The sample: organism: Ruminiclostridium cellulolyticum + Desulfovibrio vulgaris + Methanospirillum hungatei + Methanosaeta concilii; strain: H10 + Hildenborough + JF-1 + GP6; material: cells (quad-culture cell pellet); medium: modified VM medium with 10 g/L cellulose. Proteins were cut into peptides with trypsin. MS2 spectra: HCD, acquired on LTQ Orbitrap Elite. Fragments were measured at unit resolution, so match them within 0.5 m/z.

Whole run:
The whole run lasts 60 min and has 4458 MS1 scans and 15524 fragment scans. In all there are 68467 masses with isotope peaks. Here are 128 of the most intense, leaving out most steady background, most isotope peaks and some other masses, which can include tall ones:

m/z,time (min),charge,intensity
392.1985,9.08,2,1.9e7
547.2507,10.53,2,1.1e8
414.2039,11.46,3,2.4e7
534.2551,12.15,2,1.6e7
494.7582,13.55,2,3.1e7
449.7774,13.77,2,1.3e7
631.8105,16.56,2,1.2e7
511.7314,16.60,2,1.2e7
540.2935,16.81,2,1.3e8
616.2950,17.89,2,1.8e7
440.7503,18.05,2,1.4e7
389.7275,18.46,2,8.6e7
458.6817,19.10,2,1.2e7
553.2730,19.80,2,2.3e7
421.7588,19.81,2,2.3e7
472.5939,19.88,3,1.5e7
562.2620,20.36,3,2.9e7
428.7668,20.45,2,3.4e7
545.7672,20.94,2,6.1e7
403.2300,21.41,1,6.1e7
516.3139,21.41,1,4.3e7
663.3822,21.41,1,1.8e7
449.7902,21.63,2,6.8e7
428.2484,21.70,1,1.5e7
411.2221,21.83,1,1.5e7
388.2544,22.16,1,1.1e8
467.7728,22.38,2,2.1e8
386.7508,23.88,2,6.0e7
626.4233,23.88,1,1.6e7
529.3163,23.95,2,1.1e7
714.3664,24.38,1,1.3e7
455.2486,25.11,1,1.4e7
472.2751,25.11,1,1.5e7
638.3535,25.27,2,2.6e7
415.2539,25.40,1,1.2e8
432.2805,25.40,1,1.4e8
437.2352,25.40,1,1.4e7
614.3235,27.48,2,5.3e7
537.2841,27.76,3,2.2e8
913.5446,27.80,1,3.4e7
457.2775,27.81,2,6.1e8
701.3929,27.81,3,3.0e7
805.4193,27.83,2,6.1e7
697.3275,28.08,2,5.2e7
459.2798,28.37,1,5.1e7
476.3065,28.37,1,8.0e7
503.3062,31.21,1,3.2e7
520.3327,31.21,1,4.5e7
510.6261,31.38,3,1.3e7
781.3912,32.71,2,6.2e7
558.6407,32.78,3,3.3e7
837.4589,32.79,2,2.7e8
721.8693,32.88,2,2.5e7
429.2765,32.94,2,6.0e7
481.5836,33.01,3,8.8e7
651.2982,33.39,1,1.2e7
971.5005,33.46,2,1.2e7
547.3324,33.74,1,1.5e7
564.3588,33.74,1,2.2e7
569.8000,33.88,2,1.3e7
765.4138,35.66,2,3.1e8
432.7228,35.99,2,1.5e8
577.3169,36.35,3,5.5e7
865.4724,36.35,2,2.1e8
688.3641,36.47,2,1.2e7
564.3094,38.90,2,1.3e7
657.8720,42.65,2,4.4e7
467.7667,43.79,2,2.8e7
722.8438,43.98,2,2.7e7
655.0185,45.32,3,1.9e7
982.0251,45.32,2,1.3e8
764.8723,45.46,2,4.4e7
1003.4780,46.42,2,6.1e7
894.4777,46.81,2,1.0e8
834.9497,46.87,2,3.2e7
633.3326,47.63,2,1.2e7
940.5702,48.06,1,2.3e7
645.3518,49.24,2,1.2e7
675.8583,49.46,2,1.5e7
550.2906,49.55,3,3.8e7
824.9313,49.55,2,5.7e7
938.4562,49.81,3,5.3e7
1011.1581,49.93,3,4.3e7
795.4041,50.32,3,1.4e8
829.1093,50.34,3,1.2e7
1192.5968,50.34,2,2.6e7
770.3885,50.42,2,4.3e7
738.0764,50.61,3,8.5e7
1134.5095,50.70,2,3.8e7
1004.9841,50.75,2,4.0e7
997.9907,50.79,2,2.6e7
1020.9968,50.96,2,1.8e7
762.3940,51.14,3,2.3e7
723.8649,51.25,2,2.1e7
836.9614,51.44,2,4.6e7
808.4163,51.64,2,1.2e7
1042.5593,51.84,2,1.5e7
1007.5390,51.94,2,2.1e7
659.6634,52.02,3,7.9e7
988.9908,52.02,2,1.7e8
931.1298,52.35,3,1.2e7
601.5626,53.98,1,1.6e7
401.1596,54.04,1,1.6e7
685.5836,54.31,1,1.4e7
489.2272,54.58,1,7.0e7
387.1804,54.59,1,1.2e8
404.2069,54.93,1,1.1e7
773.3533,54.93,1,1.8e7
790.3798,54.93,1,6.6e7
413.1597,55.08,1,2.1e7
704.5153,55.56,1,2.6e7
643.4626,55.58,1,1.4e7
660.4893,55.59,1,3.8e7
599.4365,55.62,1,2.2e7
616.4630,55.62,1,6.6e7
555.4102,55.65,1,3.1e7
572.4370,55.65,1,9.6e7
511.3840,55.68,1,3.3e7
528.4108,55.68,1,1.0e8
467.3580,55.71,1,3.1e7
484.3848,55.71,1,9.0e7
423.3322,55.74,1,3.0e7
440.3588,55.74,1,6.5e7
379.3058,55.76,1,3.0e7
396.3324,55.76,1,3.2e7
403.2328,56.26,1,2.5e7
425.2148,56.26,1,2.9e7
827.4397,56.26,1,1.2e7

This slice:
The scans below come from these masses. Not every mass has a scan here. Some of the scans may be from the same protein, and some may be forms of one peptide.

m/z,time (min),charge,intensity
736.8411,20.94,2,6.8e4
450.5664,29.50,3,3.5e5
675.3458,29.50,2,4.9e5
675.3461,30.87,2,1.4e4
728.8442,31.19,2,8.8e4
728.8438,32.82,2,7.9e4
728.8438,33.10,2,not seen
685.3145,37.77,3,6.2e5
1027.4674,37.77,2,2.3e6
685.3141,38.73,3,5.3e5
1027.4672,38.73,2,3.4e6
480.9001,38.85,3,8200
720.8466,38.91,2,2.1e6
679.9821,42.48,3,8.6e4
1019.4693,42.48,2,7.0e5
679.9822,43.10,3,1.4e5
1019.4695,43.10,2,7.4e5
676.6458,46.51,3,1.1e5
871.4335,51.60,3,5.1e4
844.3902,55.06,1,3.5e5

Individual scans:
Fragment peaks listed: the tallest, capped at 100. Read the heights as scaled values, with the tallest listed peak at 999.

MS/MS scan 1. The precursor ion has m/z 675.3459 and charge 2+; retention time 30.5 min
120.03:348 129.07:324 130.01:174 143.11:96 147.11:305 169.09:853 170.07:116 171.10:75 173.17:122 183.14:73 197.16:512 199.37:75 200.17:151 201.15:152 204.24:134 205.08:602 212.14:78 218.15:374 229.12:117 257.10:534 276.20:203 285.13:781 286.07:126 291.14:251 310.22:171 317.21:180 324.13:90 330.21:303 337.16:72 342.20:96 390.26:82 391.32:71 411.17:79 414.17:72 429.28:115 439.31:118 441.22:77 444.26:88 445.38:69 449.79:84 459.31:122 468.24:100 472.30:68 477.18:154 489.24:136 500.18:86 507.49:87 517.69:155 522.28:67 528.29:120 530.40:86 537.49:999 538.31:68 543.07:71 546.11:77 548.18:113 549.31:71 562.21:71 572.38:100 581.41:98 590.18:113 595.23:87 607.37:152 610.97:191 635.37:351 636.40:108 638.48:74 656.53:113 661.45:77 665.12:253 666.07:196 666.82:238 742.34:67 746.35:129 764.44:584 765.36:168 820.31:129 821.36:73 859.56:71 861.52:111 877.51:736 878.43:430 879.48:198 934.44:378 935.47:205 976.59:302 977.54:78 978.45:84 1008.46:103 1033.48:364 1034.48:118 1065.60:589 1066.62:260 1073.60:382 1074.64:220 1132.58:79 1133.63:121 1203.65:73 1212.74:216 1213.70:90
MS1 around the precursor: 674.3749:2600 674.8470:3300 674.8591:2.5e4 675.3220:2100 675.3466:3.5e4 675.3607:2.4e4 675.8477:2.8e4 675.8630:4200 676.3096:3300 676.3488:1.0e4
Fragment ions: y(1) at 147.11; y(2) at 218.15; y(3) at 317.21; y(5) at 530.40; y(6)++ at 330.21; y(8) at 861.52; y(9) at 1008.46; y(10) at 1065.60; y(11) at 1212.74; b(2) at 285.13; b(3) at 342.20; b(4) at 489.24; b(5) at 590.18; b(7) at 820.31; b(8) at 934.44; b(9) at 1033.48; b(10) at 1132.58; b(11) at 1203.65; y(1)-H2O at 129.07; y(2)-H2O at 200.17; y(2)-NH3 at 201.15; y(7)-H2O at 742.34; b(3)-H2O at 324.13; a(2) at 257.10; a(5) at 562.21; imm(F) at 120.03; b(7) isotope at 821.36; b(8) isotope at 935.47; b(9) isotope at 1034.48; y(10) isotope at 1066.62; y(11) isotope at 1213.70
Best candidate: HFGFTTENVVAK
Reliability: 99%
From: Transketolase (Ccel_3415, B8I1R8)

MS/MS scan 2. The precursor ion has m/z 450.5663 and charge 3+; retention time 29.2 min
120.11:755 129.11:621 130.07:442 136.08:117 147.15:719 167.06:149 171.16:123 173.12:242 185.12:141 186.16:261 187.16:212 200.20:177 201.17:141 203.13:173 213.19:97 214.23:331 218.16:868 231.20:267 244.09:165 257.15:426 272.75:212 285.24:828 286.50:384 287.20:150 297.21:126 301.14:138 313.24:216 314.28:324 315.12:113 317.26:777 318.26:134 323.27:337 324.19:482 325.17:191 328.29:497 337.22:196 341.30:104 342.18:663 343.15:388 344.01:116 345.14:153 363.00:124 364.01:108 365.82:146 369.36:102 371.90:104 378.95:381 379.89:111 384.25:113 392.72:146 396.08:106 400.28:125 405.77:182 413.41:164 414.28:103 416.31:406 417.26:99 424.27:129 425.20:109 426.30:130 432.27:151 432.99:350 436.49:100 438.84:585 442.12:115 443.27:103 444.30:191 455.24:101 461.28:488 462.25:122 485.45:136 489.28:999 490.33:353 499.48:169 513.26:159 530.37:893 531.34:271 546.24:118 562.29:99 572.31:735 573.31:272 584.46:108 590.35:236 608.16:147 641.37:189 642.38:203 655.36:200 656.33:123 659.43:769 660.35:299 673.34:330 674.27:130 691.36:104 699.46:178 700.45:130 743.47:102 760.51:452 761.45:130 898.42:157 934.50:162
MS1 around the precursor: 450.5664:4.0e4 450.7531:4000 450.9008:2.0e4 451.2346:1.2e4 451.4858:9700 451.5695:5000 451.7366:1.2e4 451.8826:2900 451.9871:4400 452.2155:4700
Same neutral mass as scan 1, in a different charge state. Recurring here: scan 1's b(3), b(4), b(5), b(8), y(1), y(2), y(3) and y(5).
Fragment ions: y(1) at 147.15; y(2) at 218.16; y(3) at 317.26; y(4) at 416.31; y(5) at 530.37; y(6) at 659.43; y(7) at 760.51; b(2) at 285.24; b(3) at 342.18; b(4) at 489.28; b(5) at 590.35; b(6) at 691.36; b(8) at 934.50; y(1)-H2O at 129.11; y(2)-H2O at 200.20; b(3)-H2O at 324.19; b(5)-H2O at 572.31; a(2) at 257.15; a(3) at 314.28; imm(F) at 120.11; y(4) isotope at 417.26; b(4) isotope at 490.33; y(5) isotope at 531.34; b(5)-H2O isotope at 573.31; y(6) isotope at 660.35; y(7) isotope at 761.45
Best candidate: HFGFTTENVVAK
Reliability: 99%
From: Transketolase (Ccel_3415, B8I1R8)

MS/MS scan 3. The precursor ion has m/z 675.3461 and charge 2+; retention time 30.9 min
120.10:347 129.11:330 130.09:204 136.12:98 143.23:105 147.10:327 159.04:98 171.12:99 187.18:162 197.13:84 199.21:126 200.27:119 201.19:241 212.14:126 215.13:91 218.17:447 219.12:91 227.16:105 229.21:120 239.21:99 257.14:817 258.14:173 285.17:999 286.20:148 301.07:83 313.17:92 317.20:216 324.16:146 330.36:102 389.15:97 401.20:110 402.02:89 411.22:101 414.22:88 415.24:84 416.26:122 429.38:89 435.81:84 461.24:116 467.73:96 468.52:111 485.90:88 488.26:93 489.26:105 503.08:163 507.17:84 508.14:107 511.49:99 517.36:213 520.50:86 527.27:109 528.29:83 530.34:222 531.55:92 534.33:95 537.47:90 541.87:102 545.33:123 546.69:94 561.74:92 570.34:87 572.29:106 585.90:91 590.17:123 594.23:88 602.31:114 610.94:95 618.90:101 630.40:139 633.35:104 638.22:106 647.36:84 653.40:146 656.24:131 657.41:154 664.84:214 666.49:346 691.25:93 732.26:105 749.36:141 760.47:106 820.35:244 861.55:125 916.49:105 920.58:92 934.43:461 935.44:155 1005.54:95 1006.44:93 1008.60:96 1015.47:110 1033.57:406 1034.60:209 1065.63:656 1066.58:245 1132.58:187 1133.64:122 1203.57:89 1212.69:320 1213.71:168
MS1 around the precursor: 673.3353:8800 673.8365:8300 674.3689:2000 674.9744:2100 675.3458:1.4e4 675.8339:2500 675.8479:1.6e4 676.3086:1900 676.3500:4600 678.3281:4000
Same precursor as scan 1 and at about the same time. Shared peaks include scan 1's y(2), y(3), y(5), y(6)++, y(8), y(9), y(10) and y(11).
Fragment ions: y(1) at 147.10; y(2) at 218.17; y(3) at 317.20; y(4) at 416.26; y(5) at 530.34; y(6)++ at 330.36; y(7) at 760.47; y(8) at 861.55; y(9) at 1008.60; y(10) at 1065.63; y(11) at 1212.69; b(2) at 285.17; b(4) at 489.26; b(5) at 590.17; b(6) at 691.25; b(7) at 820.35; b(8) at 934.43; b(9) at 1033.57; b(10) at 1132.58; b(11) at 1203.57; y(1)-H2O at 129.11; y(2)-NH3 at 201.19; b(3)-H2O at 324.16; b(5)-H2O at 572.29; b(9)-H2O at 1015.47; a(2) at 257.14; a(4) at 461.24; precursor-H2O++ at 666.49; imm(F) at 120.10; b(8) isotope at 935.44; b(9) isotope at 1034.60; y(10) isotope at 1066.58; b(10) isotope at 1133.64; y(11) isotope at 1213.71
Best candidate: HFGFTTENVVAK
Reliability: 99%
From: Transketolase (Ccel_3415, B8I1R8)

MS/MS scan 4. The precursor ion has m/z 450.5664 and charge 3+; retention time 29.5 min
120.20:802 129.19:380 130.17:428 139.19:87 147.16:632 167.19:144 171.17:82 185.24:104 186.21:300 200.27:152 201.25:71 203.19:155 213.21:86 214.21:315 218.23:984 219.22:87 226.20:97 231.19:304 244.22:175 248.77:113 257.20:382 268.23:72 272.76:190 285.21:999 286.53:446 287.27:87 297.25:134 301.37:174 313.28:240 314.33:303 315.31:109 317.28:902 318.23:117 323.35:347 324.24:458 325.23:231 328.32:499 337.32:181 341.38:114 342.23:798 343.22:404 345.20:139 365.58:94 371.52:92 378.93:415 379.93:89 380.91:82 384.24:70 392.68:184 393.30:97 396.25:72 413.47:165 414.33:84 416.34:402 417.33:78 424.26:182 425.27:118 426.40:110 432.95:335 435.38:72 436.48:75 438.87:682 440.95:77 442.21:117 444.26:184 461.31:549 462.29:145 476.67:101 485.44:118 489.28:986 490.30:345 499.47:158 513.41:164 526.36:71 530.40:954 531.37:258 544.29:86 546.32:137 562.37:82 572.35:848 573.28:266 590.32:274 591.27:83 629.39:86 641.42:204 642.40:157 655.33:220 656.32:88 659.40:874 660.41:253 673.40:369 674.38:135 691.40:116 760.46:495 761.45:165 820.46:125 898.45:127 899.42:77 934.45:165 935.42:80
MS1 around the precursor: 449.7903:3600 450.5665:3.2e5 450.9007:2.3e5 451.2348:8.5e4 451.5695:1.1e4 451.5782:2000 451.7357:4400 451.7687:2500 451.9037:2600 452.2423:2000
Same neutral mass as scan 1, at another charge. Recurring here: scan 1's b(4), b(5), b(7), b(8), y(1), y(2), y(3) and y(5).
Fragment ions: y(1) at 147.16; y(2) at 218.23; y(3) at 317.28; y(4) at 416.34; y(5) at 530.40; y(6) at 659.40; y(7) at 760.46; b(2) at 285.21; b(3) at 342.23; b(4) at 489.28; b(5) at 590.32; b(6) at 691.40; b(7) at 820.46; b(8) at 934.45; y(1)-H2O at 129.19; b(3)-H2O at 324.24; b(5)-H2O at 572.35; a(2) at 257.20; a(5) at 562.37; imm(F) at 120.20; y(4) isotope at 417.33; b(4) isotope at 490.30; y(5) isotope at 531.37; b(5)-H2O isotope at 573.28; b(5) isotope at 591.27; y(6) isotope at 660.41; y(7) isotope at 761.45; b(8) isotope at 935.42
Best candidate: HFGFTTENVVAK
Reliability: 99%
From: Transketolase (Ccel_3415, B8I1R8)

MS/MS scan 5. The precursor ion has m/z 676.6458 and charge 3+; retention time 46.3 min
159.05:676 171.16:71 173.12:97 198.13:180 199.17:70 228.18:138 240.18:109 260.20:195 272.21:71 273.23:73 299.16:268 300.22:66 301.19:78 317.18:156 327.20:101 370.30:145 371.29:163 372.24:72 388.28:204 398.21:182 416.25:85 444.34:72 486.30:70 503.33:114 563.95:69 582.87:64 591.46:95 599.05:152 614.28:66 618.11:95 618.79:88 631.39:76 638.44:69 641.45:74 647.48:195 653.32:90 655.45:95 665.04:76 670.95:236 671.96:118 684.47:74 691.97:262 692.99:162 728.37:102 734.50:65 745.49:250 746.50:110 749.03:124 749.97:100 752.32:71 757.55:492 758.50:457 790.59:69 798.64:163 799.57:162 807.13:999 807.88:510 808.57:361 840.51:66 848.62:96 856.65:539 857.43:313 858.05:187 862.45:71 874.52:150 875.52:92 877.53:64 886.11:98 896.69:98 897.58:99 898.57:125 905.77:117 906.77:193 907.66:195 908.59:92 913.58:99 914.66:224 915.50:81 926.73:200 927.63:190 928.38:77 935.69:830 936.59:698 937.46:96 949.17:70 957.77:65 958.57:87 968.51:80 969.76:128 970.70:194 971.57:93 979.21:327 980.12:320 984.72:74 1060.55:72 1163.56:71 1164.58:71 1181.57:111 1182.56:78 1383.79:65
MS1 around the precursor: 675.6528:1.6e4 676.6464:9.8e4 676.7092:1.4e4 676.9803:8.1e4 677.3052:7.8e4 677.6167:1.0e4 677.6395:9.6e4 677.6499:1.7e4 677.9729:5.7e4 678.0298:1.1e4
Fragment ions: no ion series assigned
Best candidate: no reliable match

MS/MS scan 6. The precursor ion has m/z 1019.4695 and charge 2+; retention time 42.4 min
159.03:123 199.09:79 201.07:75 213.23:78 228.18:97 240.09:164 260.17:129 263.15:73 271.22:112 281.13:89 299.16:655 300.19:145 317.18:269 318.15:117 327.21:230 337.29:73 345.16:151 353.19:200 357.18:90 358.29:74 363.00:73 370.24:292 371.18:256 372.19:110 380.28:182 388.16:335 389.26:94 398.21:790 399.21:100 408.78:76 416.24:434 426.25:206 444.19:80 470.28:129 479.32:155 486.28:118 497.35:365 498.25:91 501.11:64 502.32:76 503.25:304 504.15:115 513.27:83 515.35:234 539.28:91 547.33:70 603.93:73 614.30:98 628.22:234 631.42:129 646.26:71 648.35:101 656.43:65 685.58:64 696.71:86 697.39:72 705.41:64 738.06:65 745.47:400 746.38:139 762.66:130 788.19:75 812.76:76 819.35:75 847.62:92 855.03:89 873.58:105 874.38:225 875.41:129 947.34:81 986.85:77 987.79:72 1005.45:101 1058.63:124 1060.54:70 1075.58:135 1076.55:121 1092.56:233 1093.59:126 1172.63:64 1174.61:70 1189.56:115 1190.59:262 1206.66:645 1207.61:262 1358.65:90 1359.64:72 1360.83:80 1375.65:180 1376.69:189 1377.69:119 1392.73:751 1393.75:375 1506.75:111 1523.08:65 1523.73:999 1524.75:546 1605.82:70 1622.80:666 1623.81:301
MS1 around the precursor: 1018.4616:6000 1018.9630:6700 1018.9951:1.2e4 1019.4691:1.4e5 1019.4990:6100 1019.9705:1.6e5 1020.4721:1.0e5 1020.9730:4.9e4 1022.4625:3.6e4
Fragment ions: y(2) at 260.17; y(3) at 388.16; y(4) at 503.25; y(5) at 631.42; y(6) at 745.47; y(7) at 874.38; y(8) at 1092.56; y(9) at 1206.66; y(9)++ at 603.93; y(10) at 1392.73; y(11) at 1523.73; y(11)++ at 762.66; y(12) at 1622.80; b(4) at 317.18; b(5) at 416.24; b(6) at 515.35; b(7) at 646.26; y(3)-H2O at 370.24; y(4)-NH3 at 486.28; y(5)-NH3 at 614.30; y(8)-NH3 at 1075.58; y(9)-NH3 at 1189.56; y(10)-NH3 at 1375.65; y(12)-NH3 at 1605.82; b(3)-NH3 at 199.09; b(4)-H2O at 299.16; b(5)-H2O at 398.21; b(6)-H2O at 497.35; y(3) isotope at 389.26; b(5)-H2O isotope at 399.21; b(6)-H2O isotope at 498.25; y(4) isotope at 504.15; y(6) isotope at 746.38; y(7) isotope at 875.41; y(8) isotope at 1093.59; y(9) isotope at 1207.61; y(10)-NH3 isotope at 1376.69; y(10) isotope at 1393.75; y(11) isotope at 1524.75; y(12) isotope at 1623.81
Best candidate: ASGTVVMWNW[Dioxidation]ENQDQLK
Reliability: 90%
From: Extracellular solute-binding protein family 1 (Ccel_2112, B8I424)

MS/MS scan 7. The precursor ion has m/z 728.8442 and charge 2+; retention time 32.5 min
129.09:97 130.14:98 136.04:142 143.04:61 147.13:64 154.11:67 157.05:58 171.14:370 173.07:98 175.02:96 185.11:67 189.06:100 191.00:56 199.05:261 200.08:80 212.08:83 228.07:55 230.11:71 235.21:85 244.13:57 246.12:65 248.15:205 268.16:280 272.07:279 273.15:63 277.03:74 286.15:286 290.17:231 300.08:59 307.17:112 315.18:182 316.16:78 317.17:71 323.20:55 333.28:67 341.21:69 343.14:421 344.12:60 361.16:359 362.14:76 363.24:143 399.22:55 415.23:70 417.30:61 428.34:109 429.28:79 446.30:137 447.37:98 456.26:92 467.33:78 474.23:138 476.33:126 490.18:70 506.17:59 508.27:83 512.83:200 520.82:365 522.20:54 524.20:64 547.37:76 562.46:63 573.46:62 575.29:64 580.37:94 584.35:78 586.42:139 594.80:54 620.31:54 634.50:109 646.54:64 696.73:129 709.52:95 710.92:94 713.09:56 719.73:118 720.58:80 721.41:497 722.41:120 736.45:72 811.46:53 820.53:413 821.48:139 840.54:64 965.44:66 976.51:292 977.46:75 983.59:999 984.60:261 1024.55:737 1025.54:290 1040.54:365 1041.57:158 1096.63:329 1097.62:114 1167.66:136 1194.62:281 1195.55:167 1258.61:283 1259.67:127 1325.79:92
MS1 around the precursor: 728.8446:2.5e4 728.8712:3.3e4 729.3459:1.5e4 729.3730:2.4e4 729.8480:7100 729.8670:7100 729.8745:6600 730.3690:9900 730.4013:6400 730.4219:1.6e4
Fragment ions: y(1) at 175.02; y(3) at 467.33; y(4) at 580.37; y(5) at 709.52; y(8) at 1040.54; y(8)++ at 520.82; y(9)++ at 586.42; y(10) at 1258.61; b(2) at 199.05; b(3) at 286.15; b(4) at 417.30; y(1)-H2O at 157.05; y(4)-H2O at 562.46; b(3)-H2O at 268.16; b(4)-H2O at 399.22; a(2) at 171.14; precursor-H2O++ at 719.73; imm(Y) at 136.04; y(8) isotope at 1041.57; y(10) isotope at 1259.67
Best candidate: VVSMPSM[Oxidation]ELYER
Reliability: 95%
Next best: VVSM[Oxidation]PSMELYER, 5%
From: Transketolase (Ccel_3415, B8I1R8)

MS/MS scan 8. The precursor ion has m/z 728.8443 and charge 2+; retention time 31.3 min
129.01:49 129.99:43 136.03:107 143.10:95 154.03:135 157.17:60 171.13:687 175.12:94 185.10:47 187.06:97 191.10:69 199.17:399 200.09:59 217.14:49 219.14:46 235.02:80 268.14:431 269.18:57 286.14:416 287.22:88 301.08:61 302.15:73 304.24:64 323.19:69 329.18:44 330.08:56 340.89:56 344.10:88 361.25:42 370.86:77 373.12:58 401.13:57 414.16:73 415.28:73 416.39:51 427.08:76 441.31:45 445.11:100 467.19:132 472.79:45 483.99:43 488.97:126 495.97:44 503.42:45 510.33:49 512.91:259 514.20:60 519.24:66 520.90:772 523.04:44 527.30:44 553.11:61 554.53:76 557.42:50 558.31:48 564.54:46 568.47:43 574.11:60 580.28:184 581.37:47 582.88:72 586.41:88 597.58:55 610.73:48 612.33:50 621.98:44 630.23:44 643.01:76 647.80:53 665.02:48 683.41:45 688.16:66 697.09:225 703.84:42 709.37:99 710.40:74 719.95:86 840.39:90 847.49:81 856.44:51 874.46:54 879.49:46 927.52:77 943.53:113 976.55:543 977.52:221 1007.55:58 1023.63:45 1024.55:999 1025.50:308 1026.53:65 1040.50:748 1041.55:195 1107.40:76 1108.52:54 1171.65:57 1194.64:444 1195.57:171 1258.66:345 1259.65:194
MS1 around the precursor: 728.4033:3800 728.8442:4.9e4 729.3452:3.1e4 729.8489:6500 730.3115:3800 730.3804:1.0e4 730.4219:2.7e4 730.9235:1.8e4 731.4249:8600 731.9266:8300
Same precursor as scan 7. Recurring here: that scan's y(1), y(3), y(4), y(5), y(8), y(8)++, y(9)++ and y(10).
Fragment ions: y(1) at 175.12; y(2) at 304.24; y(3) at 467.19; y(4) at 580.28; y(5) at 709.37; y(6) at 856.44; y(7) at 943.53; y(8) at 1040.50; y(8)++ at 520.90; y(9)++ at 586.41; y(10) at 1258.66; b(2) at 199.17; b(3) at 286.14; b(5) at 514.20; y(1)-H2O at 157.17; b(3)-H2O at 268.14; a(2) at 171.13; precursor-H2O++ at 719.95; imm(Y) at 136.03; y(4) isotope at 581.37; y(8) isotope at 1041.55; y(10) isotope at 1259.65
Best candidate: VVSMPSM[Oxidation]ELYER
Reliability: 65%
Next best: VVSM[Oxidation]PSMELYER, 35%
From: Transketolase (Ccel_3415, B8I1R8)

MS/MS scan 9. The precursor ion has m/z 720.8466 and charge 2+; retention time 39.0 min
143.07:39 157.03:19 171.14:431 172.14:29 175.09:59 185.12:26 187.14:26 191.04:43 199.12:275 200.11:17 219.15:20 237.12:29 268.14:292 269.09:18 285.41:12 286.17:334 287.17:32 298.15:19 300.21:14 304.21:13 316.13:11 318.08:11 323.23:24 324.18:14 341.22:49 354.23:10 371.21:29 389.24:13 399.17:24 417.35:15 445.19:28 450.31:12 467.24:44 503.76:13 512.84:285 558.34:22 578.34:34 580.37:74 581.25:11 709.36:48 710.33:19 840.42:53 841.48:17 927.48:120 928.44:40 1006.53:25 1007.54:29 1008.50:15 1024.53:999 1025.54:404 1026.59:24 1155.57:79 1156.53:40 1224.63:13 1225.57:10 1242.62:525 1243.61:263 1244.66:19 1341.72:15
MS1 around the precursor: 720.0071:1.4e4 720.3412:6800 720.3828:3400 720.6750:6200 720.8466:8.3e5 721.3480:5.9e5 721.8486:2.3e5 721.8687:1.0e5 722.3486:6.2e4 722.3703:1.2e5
Relative to scan 7, the neutral mass is about 16.00 Da lighter. Recurring here: that scan's b(2), b(3), y(1), y(3), y(4) and y(5). Moved by the same mass, divided by the ion's charge: that scan's y(8) to 1024.53, y(8)++ to 512.84, y(9)++ to 578.34, y(10) to 1242.62.
Fragment ions: y(1) at 175.09; y(2) at 304.21; y(3) at 467.24; y(4) at 580.37; y(5) at 709.36; y(6) at 840.42; y(7) at 927.48; y(8) at 1024.53; y(8)++ at 512.84; y(9) at 1155.57; y(9)++ at 578.34; y(10) at 1242.62; b(2) at 199.12; b(3) at 286.17; y(8)-H2O at 1006.53; y(8)-NH3 at 1007.54; b(3)-H2O at 268.14; b(4)-H2O at 399.17; a(2) at 171.14; y(4) isotope at 581.25; y(5) isotope at 710.33; y(6) isotope at 841.48; y(7) isotope at 928.44; y(8)-NH3 isotope at 1008.50; y(8) isotope at 1025.54; y(9) isotope at 1156.53; y(10) isotope at 1243.61
Best candidate: VVSMPSMELYER
Reliability: 99%
From: Transketolase (Ccel_3415, B8I1R8)

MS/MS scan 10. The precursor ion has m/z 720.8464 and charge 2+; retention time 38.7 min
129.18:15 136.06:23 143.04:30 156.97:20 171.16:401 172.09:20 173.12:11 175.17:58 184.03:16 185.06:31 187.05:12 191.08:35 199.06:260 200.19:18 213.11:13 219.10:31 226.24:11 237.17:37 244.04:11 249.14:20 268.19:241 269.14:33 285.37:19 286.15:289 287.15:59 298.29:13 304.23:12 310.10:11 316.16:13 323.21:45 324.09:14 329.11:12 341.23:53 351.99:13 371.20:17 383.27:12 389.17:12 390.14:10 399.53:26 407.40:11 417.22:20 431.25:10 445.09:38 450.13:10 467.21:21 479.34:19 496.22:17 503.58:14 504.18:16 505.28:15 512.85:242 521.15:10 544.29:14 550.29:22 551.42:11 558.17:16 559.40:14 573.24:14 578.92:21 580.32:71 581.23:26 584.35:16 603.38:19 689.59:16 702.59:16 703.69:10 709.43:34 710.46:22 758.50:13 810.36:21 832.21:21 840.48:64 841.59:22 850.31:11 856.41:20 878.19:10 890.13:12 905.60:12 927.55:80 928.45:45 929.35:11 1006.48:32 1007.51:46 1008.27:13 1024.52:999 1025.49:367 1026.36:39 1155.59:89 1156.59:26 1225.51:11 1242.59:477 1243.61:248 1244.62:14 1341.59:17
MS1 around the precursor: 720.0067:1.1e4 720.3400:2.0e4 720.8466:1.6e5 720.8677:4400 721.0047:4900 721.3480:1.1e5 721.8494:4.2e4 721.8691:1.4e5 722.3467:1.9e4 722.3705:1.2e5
The same precursor as scan 9 and at about the same time. Recurring here: that scan's y(4), y(5), y(6), y(7), y(8), y(8)++, y(9) and y(10).
Fragment ions: y(1) at 175.17; y(3) at 467.21; y(4) at 580.32; y(5) at 709.43; y(6) at 840.48; y(7) at 927.55; y(8) at 1024.52; y(8)++ at 512.85; y(9) at 1155.59; y(10) at 1242.59; b(2) at 199.06; y(8)-H2O at 1006.48; y(8)-NH3 at 1007.51; b(3)-H2O at 268.19; a(2) at 171.16; b(3) or y(2)-H2O at 286.15; imm(Y) at 136.06; y(4) isotope at 581.23; y(6) isotope at 841.59; y(7) isotope at 928.45; y(8) isotope at 1025.49; y(9) isotope at 1156.59; y(10) isotope at 1243.61
Best candidate: VVSMPSMELYER
Reliability: 99%
From: Transketolase (Ccel_3415, B8I1R8)

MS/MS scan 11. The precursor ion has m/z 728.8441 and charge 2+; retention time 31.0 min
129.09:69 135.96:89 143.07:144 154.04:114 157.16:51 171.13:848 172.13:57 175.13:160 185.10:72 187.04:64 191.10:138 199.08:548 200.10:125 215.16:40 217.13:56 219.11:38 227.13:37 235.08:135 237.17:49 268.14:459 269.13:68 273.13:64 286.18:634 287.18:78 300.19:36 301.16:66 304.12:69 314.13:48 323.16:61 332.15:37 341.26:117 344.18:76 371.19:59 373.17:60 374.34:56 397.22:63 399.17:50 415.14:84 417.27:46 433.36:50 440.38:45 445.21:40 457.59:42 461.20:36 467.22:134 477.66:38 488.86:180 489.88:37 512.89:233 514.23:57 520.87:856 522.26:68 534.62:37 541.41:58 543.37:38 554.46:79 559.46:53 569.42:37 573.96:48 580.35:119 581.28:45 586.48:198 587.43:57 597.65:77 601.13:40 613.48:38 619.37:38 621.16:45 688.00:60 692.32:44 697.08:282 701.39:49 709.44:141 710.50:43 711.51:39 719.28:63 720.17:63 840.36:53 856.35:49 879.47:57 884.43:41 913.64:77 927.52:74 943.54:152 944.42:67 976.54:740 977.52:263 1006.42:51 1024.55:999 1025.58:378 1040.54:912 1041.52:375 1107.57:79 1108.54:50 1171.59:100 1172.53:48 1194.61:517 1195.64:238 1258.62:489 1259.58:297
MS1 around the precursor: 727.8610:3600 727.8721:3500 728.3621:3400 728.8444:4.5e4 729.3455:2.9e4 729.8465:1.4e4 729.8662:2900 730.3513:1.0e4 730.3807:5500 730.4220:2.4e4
Same precursor as scan 7, but 2 min earlier. The peaks in common include that scan's y(1), y(3), y(4), y(5), y(8), y(8)++, y(9)++ and y(10).
Fragment ions: y(1) at 175.13; y(2) at 304.12; y(3) at 467.22; y(4) at 580.35; y(5) at 709.44; y(6) at 856.35; y(7) at 943.54; y(8) at 1040.54; y(8)++ at 520.87; y(9) at 1171.59; y(9)++ at 586.48; y(10) at 1258.62; b(2) at 199.08; b(3) at 286.18; b(4) at 417.27; b(5) at 514.23; y(1)-H2O at 157.16; b(3)-H2O at 268.14; b(4)-H2O at 399.17; a(2) at 171.13; imm(Y) at 135.96; y(4) isotope at 581.28; y(5) isotope at 710.50; y(7) isotope at 944.42; y(8) isotope at 1041.52; y(9) isotope at 1172.53; y(10) isotope at 1259.58
Best candidate: VVSMPSM[Oxidation]ELYER
Reliability: 95%
From: Transketolase (Ccel_3415, B8I1R8)

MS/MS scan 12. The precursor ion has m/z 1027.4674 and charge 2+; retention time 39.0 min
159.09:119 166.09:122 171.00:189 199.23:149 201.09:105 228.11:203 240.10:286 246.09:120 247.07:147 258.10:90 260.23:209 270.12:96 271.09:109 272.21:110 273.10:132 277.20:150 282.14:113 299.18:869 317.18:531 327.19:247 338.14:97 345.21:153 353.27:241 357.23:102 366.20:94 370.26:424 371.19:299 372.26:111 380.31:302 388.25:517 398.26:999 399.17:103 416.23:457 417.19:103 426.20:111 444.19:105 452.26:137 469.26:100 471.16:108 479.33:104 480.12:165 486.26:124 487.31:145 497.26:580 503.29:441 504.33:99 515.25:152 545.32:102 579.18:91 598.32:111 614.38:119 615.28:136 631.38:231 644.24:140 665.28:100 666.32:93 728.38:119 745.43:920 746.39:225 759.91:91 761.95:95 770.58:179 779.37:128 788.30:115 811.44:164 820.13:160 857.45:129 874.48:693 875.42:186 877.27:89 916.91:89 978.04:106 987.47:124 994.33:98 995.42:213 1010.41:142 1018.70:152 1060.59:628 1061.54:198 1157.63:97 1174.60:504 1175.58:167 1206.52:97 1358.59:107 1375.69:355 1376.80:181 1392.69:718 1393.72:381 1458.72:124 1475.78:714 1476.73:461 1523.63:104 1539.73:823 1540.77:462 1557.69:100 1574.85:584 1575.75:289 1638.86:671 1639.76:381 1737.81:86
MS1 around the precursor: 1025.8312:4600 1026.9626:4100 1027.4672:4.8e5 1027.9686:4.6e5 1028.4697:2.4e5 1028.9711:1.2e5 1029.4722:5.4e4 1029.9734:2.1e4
Relative to scan 6, the neutral mass is about 16.00 Da heavier. Recurring here: that scan's b(6), y(2), y(3), y(4), y(5), y(6), y(7) and y(10). Shifted by that mass, divided by the ion's charge: that scan's y(11) to 1539.73, y(11)++ to 770.58, y(12) to 1638.86.
Fragment ions: y(2) at 260.23; y(3) at 388.25; y(4) at 503.29; y(5) at 631.38; y(6) at 745.43; y(7) at 874.48; y(8) at 1060.59; y(9) at 1174.60; y(10) at 1392.69; y(11) at 1539.73; y(11)++ at 770.58; y(12) at 1638.86; y(12)++ at 820.13; y(13) at 1737.81; b(4) at 317.18; b(5) at 416.23; b(6) at 515.25; b(9) at 994.33; y(3)-H2O at 370.26; y(4)-NH3 at 486.26; y(5)-NH3 at 614.38; y(6)-NH3 at 728.38; y(7)-NH3 at 857.45; y(10)-NH3 at 1375.69; b(4)-H2O at 299.18; b(5)-H2O at 398.26; b(6)-H2O at 497.26; a(6) at 487.31; precursor-H2O++ at 1018.70; b(5)-H2O isotope at 399.17; b(5) isotope at 417.19; y(4) isotope at 504.33; y(6) isotope at 746.39; y(7) isotope at 875.42; y(8) isotope at 1061.54; y(9) isotope at 1175.58; y(10)-NH3 isotope at 1376.80; y(10) isotope at 1393.72; y(11) isotope at 1540.77; y(12) isotope at 1639.76
Best candidate: ASGTVVM[Oxidation]W[Dioxidation]NWENQDQLK
Reliability: 90%
From: Extracellular solute-binding protein family 1 (Ccel_2112, B8I424)

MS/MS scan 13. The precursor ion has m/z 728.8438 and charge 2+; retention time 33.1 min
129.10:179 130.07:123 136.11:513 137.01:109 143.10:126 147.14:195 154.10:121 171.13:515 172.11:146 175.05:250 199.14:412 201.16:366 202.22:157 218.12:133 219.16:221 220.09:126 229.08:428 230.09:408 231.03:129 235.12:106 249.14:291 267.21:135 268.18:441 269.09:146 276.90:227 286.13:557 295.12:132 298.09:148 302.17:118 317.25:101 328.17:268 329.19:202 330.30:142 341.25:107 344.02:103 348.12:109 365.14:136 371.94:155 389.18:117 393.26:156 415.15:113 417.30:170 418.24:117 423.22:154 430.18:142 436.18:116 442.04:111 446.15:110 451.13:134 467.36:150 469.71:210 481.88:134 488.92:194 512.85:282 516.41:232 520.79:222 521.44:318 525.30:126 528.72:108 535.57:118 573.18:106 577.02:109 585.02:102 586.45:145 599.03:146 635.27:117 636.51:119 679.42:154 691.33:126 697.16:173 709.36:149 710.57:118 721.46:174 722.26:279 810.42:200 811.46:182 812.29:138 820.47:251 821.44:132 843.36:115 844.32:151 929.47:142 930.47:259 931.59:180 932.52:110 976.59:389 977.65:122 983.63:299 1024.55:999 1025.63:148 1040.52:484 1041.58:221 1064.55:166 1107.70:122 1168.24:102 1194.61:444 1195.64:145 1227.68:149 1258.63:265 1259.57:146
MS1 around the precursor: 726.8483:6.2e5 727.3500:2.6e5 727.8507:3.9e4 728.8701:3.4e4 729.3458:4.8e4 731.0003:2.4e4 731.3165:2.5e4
Same precursor as scan 11, but 2 min later. Recurring here: scan 11's b(4), y(1), y(3), y(5), y(8), y(8)++, y(9)++ and y(10).
Fragment ions: y(1) at 175.05; y(3) at 467.36; y(5) at 709.36; y(8) at 1040.52; y(8)++ at 520.79; y(9)++ at 586.45; y(10) at 1258.63; y(11)++ at 679.42; b(2) at 199.14; b(3) at 286.13; b(4) at 417.30; y(5)-H2O at 691.33; b(3)-H2O at 268.18; a(2) at 171.13; a(4) at 389.18; imm(Y) at 136.11; y(8) isotope at 1041.58; y(10) isotope at 1259.57
Best candidate: VVSMPSM[Oxidation]ELYER
Reliability: 90%
Next best: VVSM[Oxidation]PSMELYER, 10%
From: Transketolase (Ccel_3415, B8I1R8)

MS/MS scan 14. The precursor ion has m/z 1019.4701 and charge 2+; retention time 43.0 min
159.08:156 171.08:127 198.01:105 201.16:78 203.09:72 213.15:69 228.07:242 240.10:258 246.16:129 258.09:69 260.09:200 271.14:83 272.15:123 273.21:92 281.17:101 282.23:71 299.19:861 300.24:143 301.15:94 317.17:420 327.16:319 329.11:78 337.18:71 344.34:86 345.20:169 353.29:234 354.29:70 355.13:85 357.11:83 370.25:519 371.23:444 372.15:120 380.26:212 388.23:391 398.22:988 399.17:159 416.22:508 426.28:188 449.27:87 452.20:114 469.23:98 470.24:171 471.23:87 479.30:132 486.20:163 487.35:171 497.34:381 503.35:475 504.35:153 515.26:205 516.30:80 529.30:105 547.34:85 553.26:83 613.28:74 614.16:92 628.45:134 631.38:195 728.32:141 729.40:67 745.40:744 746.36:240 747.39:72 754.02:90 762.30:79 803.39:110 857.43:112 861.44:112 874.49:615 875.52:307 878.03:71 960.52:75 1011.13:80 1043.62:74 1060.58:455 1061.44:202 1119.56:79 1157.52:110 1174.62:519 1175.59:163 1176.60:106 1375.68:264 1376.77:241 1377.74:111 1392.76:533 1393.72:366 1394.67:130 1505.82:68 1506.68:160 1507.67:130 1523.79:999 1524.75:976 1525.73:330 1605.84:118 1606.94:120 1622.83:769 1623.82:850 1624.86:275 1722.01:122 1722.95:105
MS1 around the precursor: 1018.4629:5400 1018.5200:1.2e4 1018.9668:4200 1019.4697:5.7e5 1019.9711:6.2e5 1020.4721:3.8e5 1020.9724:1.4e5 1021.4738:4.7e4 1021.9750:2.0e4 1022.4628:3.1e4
Same precursor as scan 6. A modification may sit on another residue here, which would move the fragments between the two sites. Recurring here: that scan's y(4), y(5), y(6), y(7), y(10), y(11), y(11)++ and y(12).
Fragment ions: y(3) at 388.23; y(4) at 503.35; y(5) at 631.38; y(6) at 745.40; y(7) at 874.49; y(8) at 1060.58; y(9) at 1174.62; y(10) at 1392.76; y(11) at 1523.79; y(11)++ at 762.30; y(12) at 1622.83; y(13) at 1722.01; y(13)++ at 861.44; b(4) at 317.17; b(5) at 416.22; b(6) at 515.26; y(3)-H2O at 370.25; y(5)-H2O at 613.28; y(7)-NH3 at 857.43; y(8)-NH3 at 1043.62; y(10)-NH3 at 1375.68; y(11)-H2O at 1505.82; y(11)-NH3 at 1506.68; b(4)-H2O at 299.19; b(5)-H2O at 398.22; b(6)-H2O at 497.34; b(7)-H2O at 628.45; b(9)-H2O at 960.52; a(6) at 487.35; b(5)-H2O isotope at 399.17; y(4) isotope at 504.35; b(6) isotope at 516.30; y(6) isotope at 746.36; y(7) isotope at 875.52; y(8) isotope at 1061.44; y(9) isotope at 1175.59; y(10)-NH3 isotope at 1376.77; y(10) isotope at 1393.72; y(11)-NH3 isotope at 1507.67; y(11) isotope at 1524.75; y(12) isotope at 1623.82; y(13) isotope at 1722.95
Best candidate: ASGTVVMW[Dioxidation]NWENQDQLK
Reliability: 90%
From: Extracellular solute-binding protein family 1 (Ccel_2112, B8I424)

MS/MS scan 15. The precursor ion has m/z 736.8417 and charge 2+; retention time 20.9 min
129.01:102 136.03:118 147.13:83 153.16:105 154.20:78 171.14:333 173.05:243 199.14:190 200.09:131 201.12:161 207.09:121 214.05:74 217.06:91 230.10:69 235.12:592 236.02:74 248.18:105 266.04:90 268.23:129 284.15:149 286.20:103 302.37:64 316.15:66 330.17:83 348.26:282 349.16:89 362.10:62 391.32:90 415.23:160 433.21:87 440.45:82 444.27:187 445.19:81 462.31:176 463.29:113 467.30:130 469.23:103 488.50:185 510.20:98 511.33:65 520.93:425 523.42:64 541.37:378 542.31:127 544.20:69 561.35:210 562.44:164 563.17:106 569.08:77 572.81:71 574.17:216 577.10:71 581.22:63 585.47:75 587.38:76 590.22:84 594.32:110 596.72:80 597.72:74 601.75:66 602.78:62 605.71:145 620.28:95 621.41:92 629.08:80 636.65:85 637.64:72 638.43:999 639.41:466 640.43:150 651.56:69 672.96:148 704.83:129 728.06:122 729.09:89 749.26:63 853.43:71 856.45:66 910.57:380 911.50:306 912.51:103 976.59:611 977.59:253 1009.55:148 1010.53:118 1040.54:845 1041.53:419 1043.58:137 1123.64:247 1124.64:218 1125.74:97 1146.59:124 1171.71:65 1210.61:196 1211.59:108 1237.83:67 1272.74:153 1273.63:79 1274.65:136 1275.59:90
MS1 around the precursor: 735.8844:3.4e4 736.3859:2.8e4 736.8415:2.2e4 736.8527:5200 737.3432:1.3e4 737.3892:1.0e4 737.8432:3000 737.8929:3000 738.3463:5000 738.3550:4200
Relative to scan 7, the neutral mass is about 15.99 Da heavier. Shared peaks include that scan's b(2), b(3), y(3), y(8) and y(8)++. Moved by the same mass, divided by the ion's charge: scan 7's b(4) to 433.21, y(9)++ to 594.32, y(10) to 1274.65.
Fragment ions: y(3) at 467.30; y(6) at 856.45; y(8) at 1040.54; y(8)++ at 520.93; y(9)++ at 594.32; y(10) at 1274.65; b(2) at 199.14; b(3) at 286.20; b(4) at 433.21; b(3)-H2O at 268.23; b(4)-H2O at 415.23; a(2) at 171.14; precursor-H2O++ at 728.06; imm(Y) at 136.03; y(8) isotope at 1041.53; y(10) isotope at 1275.59
Best candidate: VVSM[Oxidation]PSM[Oxidation]ELYER
Reliability: 90%
From: Transketolase (Ccel_3415, B8I1R8)

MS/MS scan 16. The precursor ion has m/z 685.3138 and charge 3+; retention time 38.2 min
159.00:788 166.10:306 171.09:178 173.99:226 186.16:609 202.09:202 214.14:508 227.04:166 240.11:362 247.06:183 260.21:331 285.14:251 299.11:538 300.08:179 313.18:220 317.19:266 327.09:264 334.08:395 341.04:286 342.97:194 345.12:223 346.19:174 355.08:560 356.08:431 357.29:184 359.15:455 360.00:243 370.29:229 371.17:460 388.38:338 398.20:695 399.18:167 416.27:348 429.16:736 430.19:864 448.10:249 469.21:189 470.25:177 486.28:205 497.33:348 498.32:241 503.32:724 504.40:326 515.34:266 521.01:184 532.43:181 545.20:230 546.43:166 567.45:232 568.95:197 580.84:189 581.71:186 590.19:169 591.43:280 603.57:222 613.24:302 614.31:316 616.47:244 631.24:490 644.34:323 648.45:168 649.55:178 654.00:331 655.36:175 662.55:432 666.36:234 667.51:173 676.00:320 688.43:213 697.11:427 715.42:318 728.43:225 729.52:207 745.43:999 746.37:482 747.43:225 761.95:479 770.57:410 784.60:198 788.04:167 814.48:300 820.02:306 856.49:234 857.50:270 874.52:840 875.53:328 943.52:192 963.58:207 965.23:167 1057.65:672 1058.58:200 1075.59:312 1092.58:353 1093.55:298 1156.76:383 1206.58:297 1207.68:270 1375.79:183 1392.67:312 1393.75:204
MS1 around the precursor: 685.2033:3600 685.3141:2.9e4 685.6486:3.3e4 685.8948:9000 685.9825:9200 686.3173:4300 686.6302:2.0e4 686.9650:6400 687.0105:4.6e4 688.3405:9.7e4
Same neutral mass as scan 12, at another charge. A modification may sit on another residue here, which would move the fragments between the two sites. Shared peaks include scan 12's y(3), y(4), y(5), y(6), y(7), y(10), y(11)++ and y(12)++.
Fragment ions: y(2) at 260.21; y(3) at 388.38; y(4) at 503.32; y(5) at 631.24; y(6) at 745.43; y(7) at 874.52; y(8) at 1092.58; y(9) at 1206.58; y(10) at 1392.67; y(10)++ at 697.11; y(11)++ at 770.57; y(12)++ at 820.02; b(4) at 317.19; b(5) at 416.27; b(6) at 515.34; b(7) at 662.55; b(11)++ at 655.36; y(3)-H2O at 370.29; y(4)-NH3 at 486.28; y(6)-NH3 at 728.43; y(7)-H2O at 856.49; y(7)-NH3 at 857.50; b(6)-H2O at 497.33; y(4) isotope at 504.40; y(6) isotope at 746.37; y(7) isotope at 875.53; y(8) isotope at 1093.55; y(9) isotope at 1207.68; y(10) isotope at 1393.75
Best candidate: ASGTVVM[Oxidation]WNW[Dioxidation]ENQDQLK
Reliability: 90%
From: Extracellular solute-binding protein family 1 (Ccel_2112, B8I424)

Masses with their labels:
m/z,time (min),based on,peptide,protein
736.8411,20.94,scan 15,VVSM[Oxidation]PSM[Oxidation]ELYER,Transketolase (B8I1R8)
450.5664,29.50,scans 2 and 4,HFGFTTENVVAK,Transketolase (B8I1R8)
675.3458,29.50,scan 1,HFGFTTENVVAK,Transketolase (B8I1R8)
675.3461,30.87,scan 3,HFGFTTENVVAK,Transketolase (B8I1R8)
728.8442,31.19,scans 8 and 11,VVSMPSM[Oxidation]ELYER,Transketolase (B8I1R8)
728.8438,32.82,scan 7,VVSMPSM[Oxidation]ELYER (site uncertain),Transketolase (B8I1R8)
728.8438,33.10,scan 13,VVSMPSM[Oxidation]ELYER (site uncertain),Transketolase (B8I1R8)
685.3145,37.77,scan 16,ASGTVVM[Oxidation]WNW[Dioxidation]ENQDQLK,Extracellular solute-binding protein family 1 (B8I424)
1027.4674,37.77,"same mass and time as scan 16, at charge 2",ASGTVVM[Oxidation]WNW[Dioxidation]ENQDQLK,Extracellular solute-binding protein family 1 (B8I424)
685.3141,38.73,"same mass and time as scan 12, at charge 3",ASGTVVM[Oxidation]W[Dioxidation]NWENQDQLK,Extracellular solute-binding protein family 1 (B8I424)
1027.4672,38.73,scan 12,ASGTVVM[Oxidation]W[Dioxidation]NWENQDQLK,Extracellular solute-binding protein family 1 (B8I424)
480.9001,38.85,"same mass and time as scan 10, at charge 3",VVSMPSMELYER,Transketolase (B8I1R8)
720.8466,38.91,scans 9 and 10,VVSMPSMELYER,Transketolase (B8I1R8)
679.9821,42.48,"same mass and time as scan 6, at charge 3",ASGTVVMWNW[Dioxidation]ENQDQLK,Extracellular solute-binding protein family 1 (B8I424)
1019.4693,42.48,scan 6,ASGTVVMWNW[Dioxidation]ENQDQLK,Extracellular solute-binding protein family 1 (B8I424)
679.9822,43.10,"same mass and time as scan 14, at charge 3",ASGTVVMW[Dioxidation]NWENQDQLK,Extracellular solute-binding protein family 1 (B8I424)
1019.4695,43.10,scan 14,ASGTVVMW[Dioxidation]NWENQDQLK,Extracellular solute-binding protein family 1 (B8I424)
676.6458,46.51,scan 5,unknown,-
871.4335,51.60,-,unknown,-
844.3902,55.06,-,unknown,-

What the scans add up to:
- Scans 1, 2, 3, 4, 7, 8, 9, 10, 11, 13 and 15: 2 peptides of Transketolase (Ccel_3415, B8I1R8). These scans cover residues 577-588 and 644-655 of its 662 residues.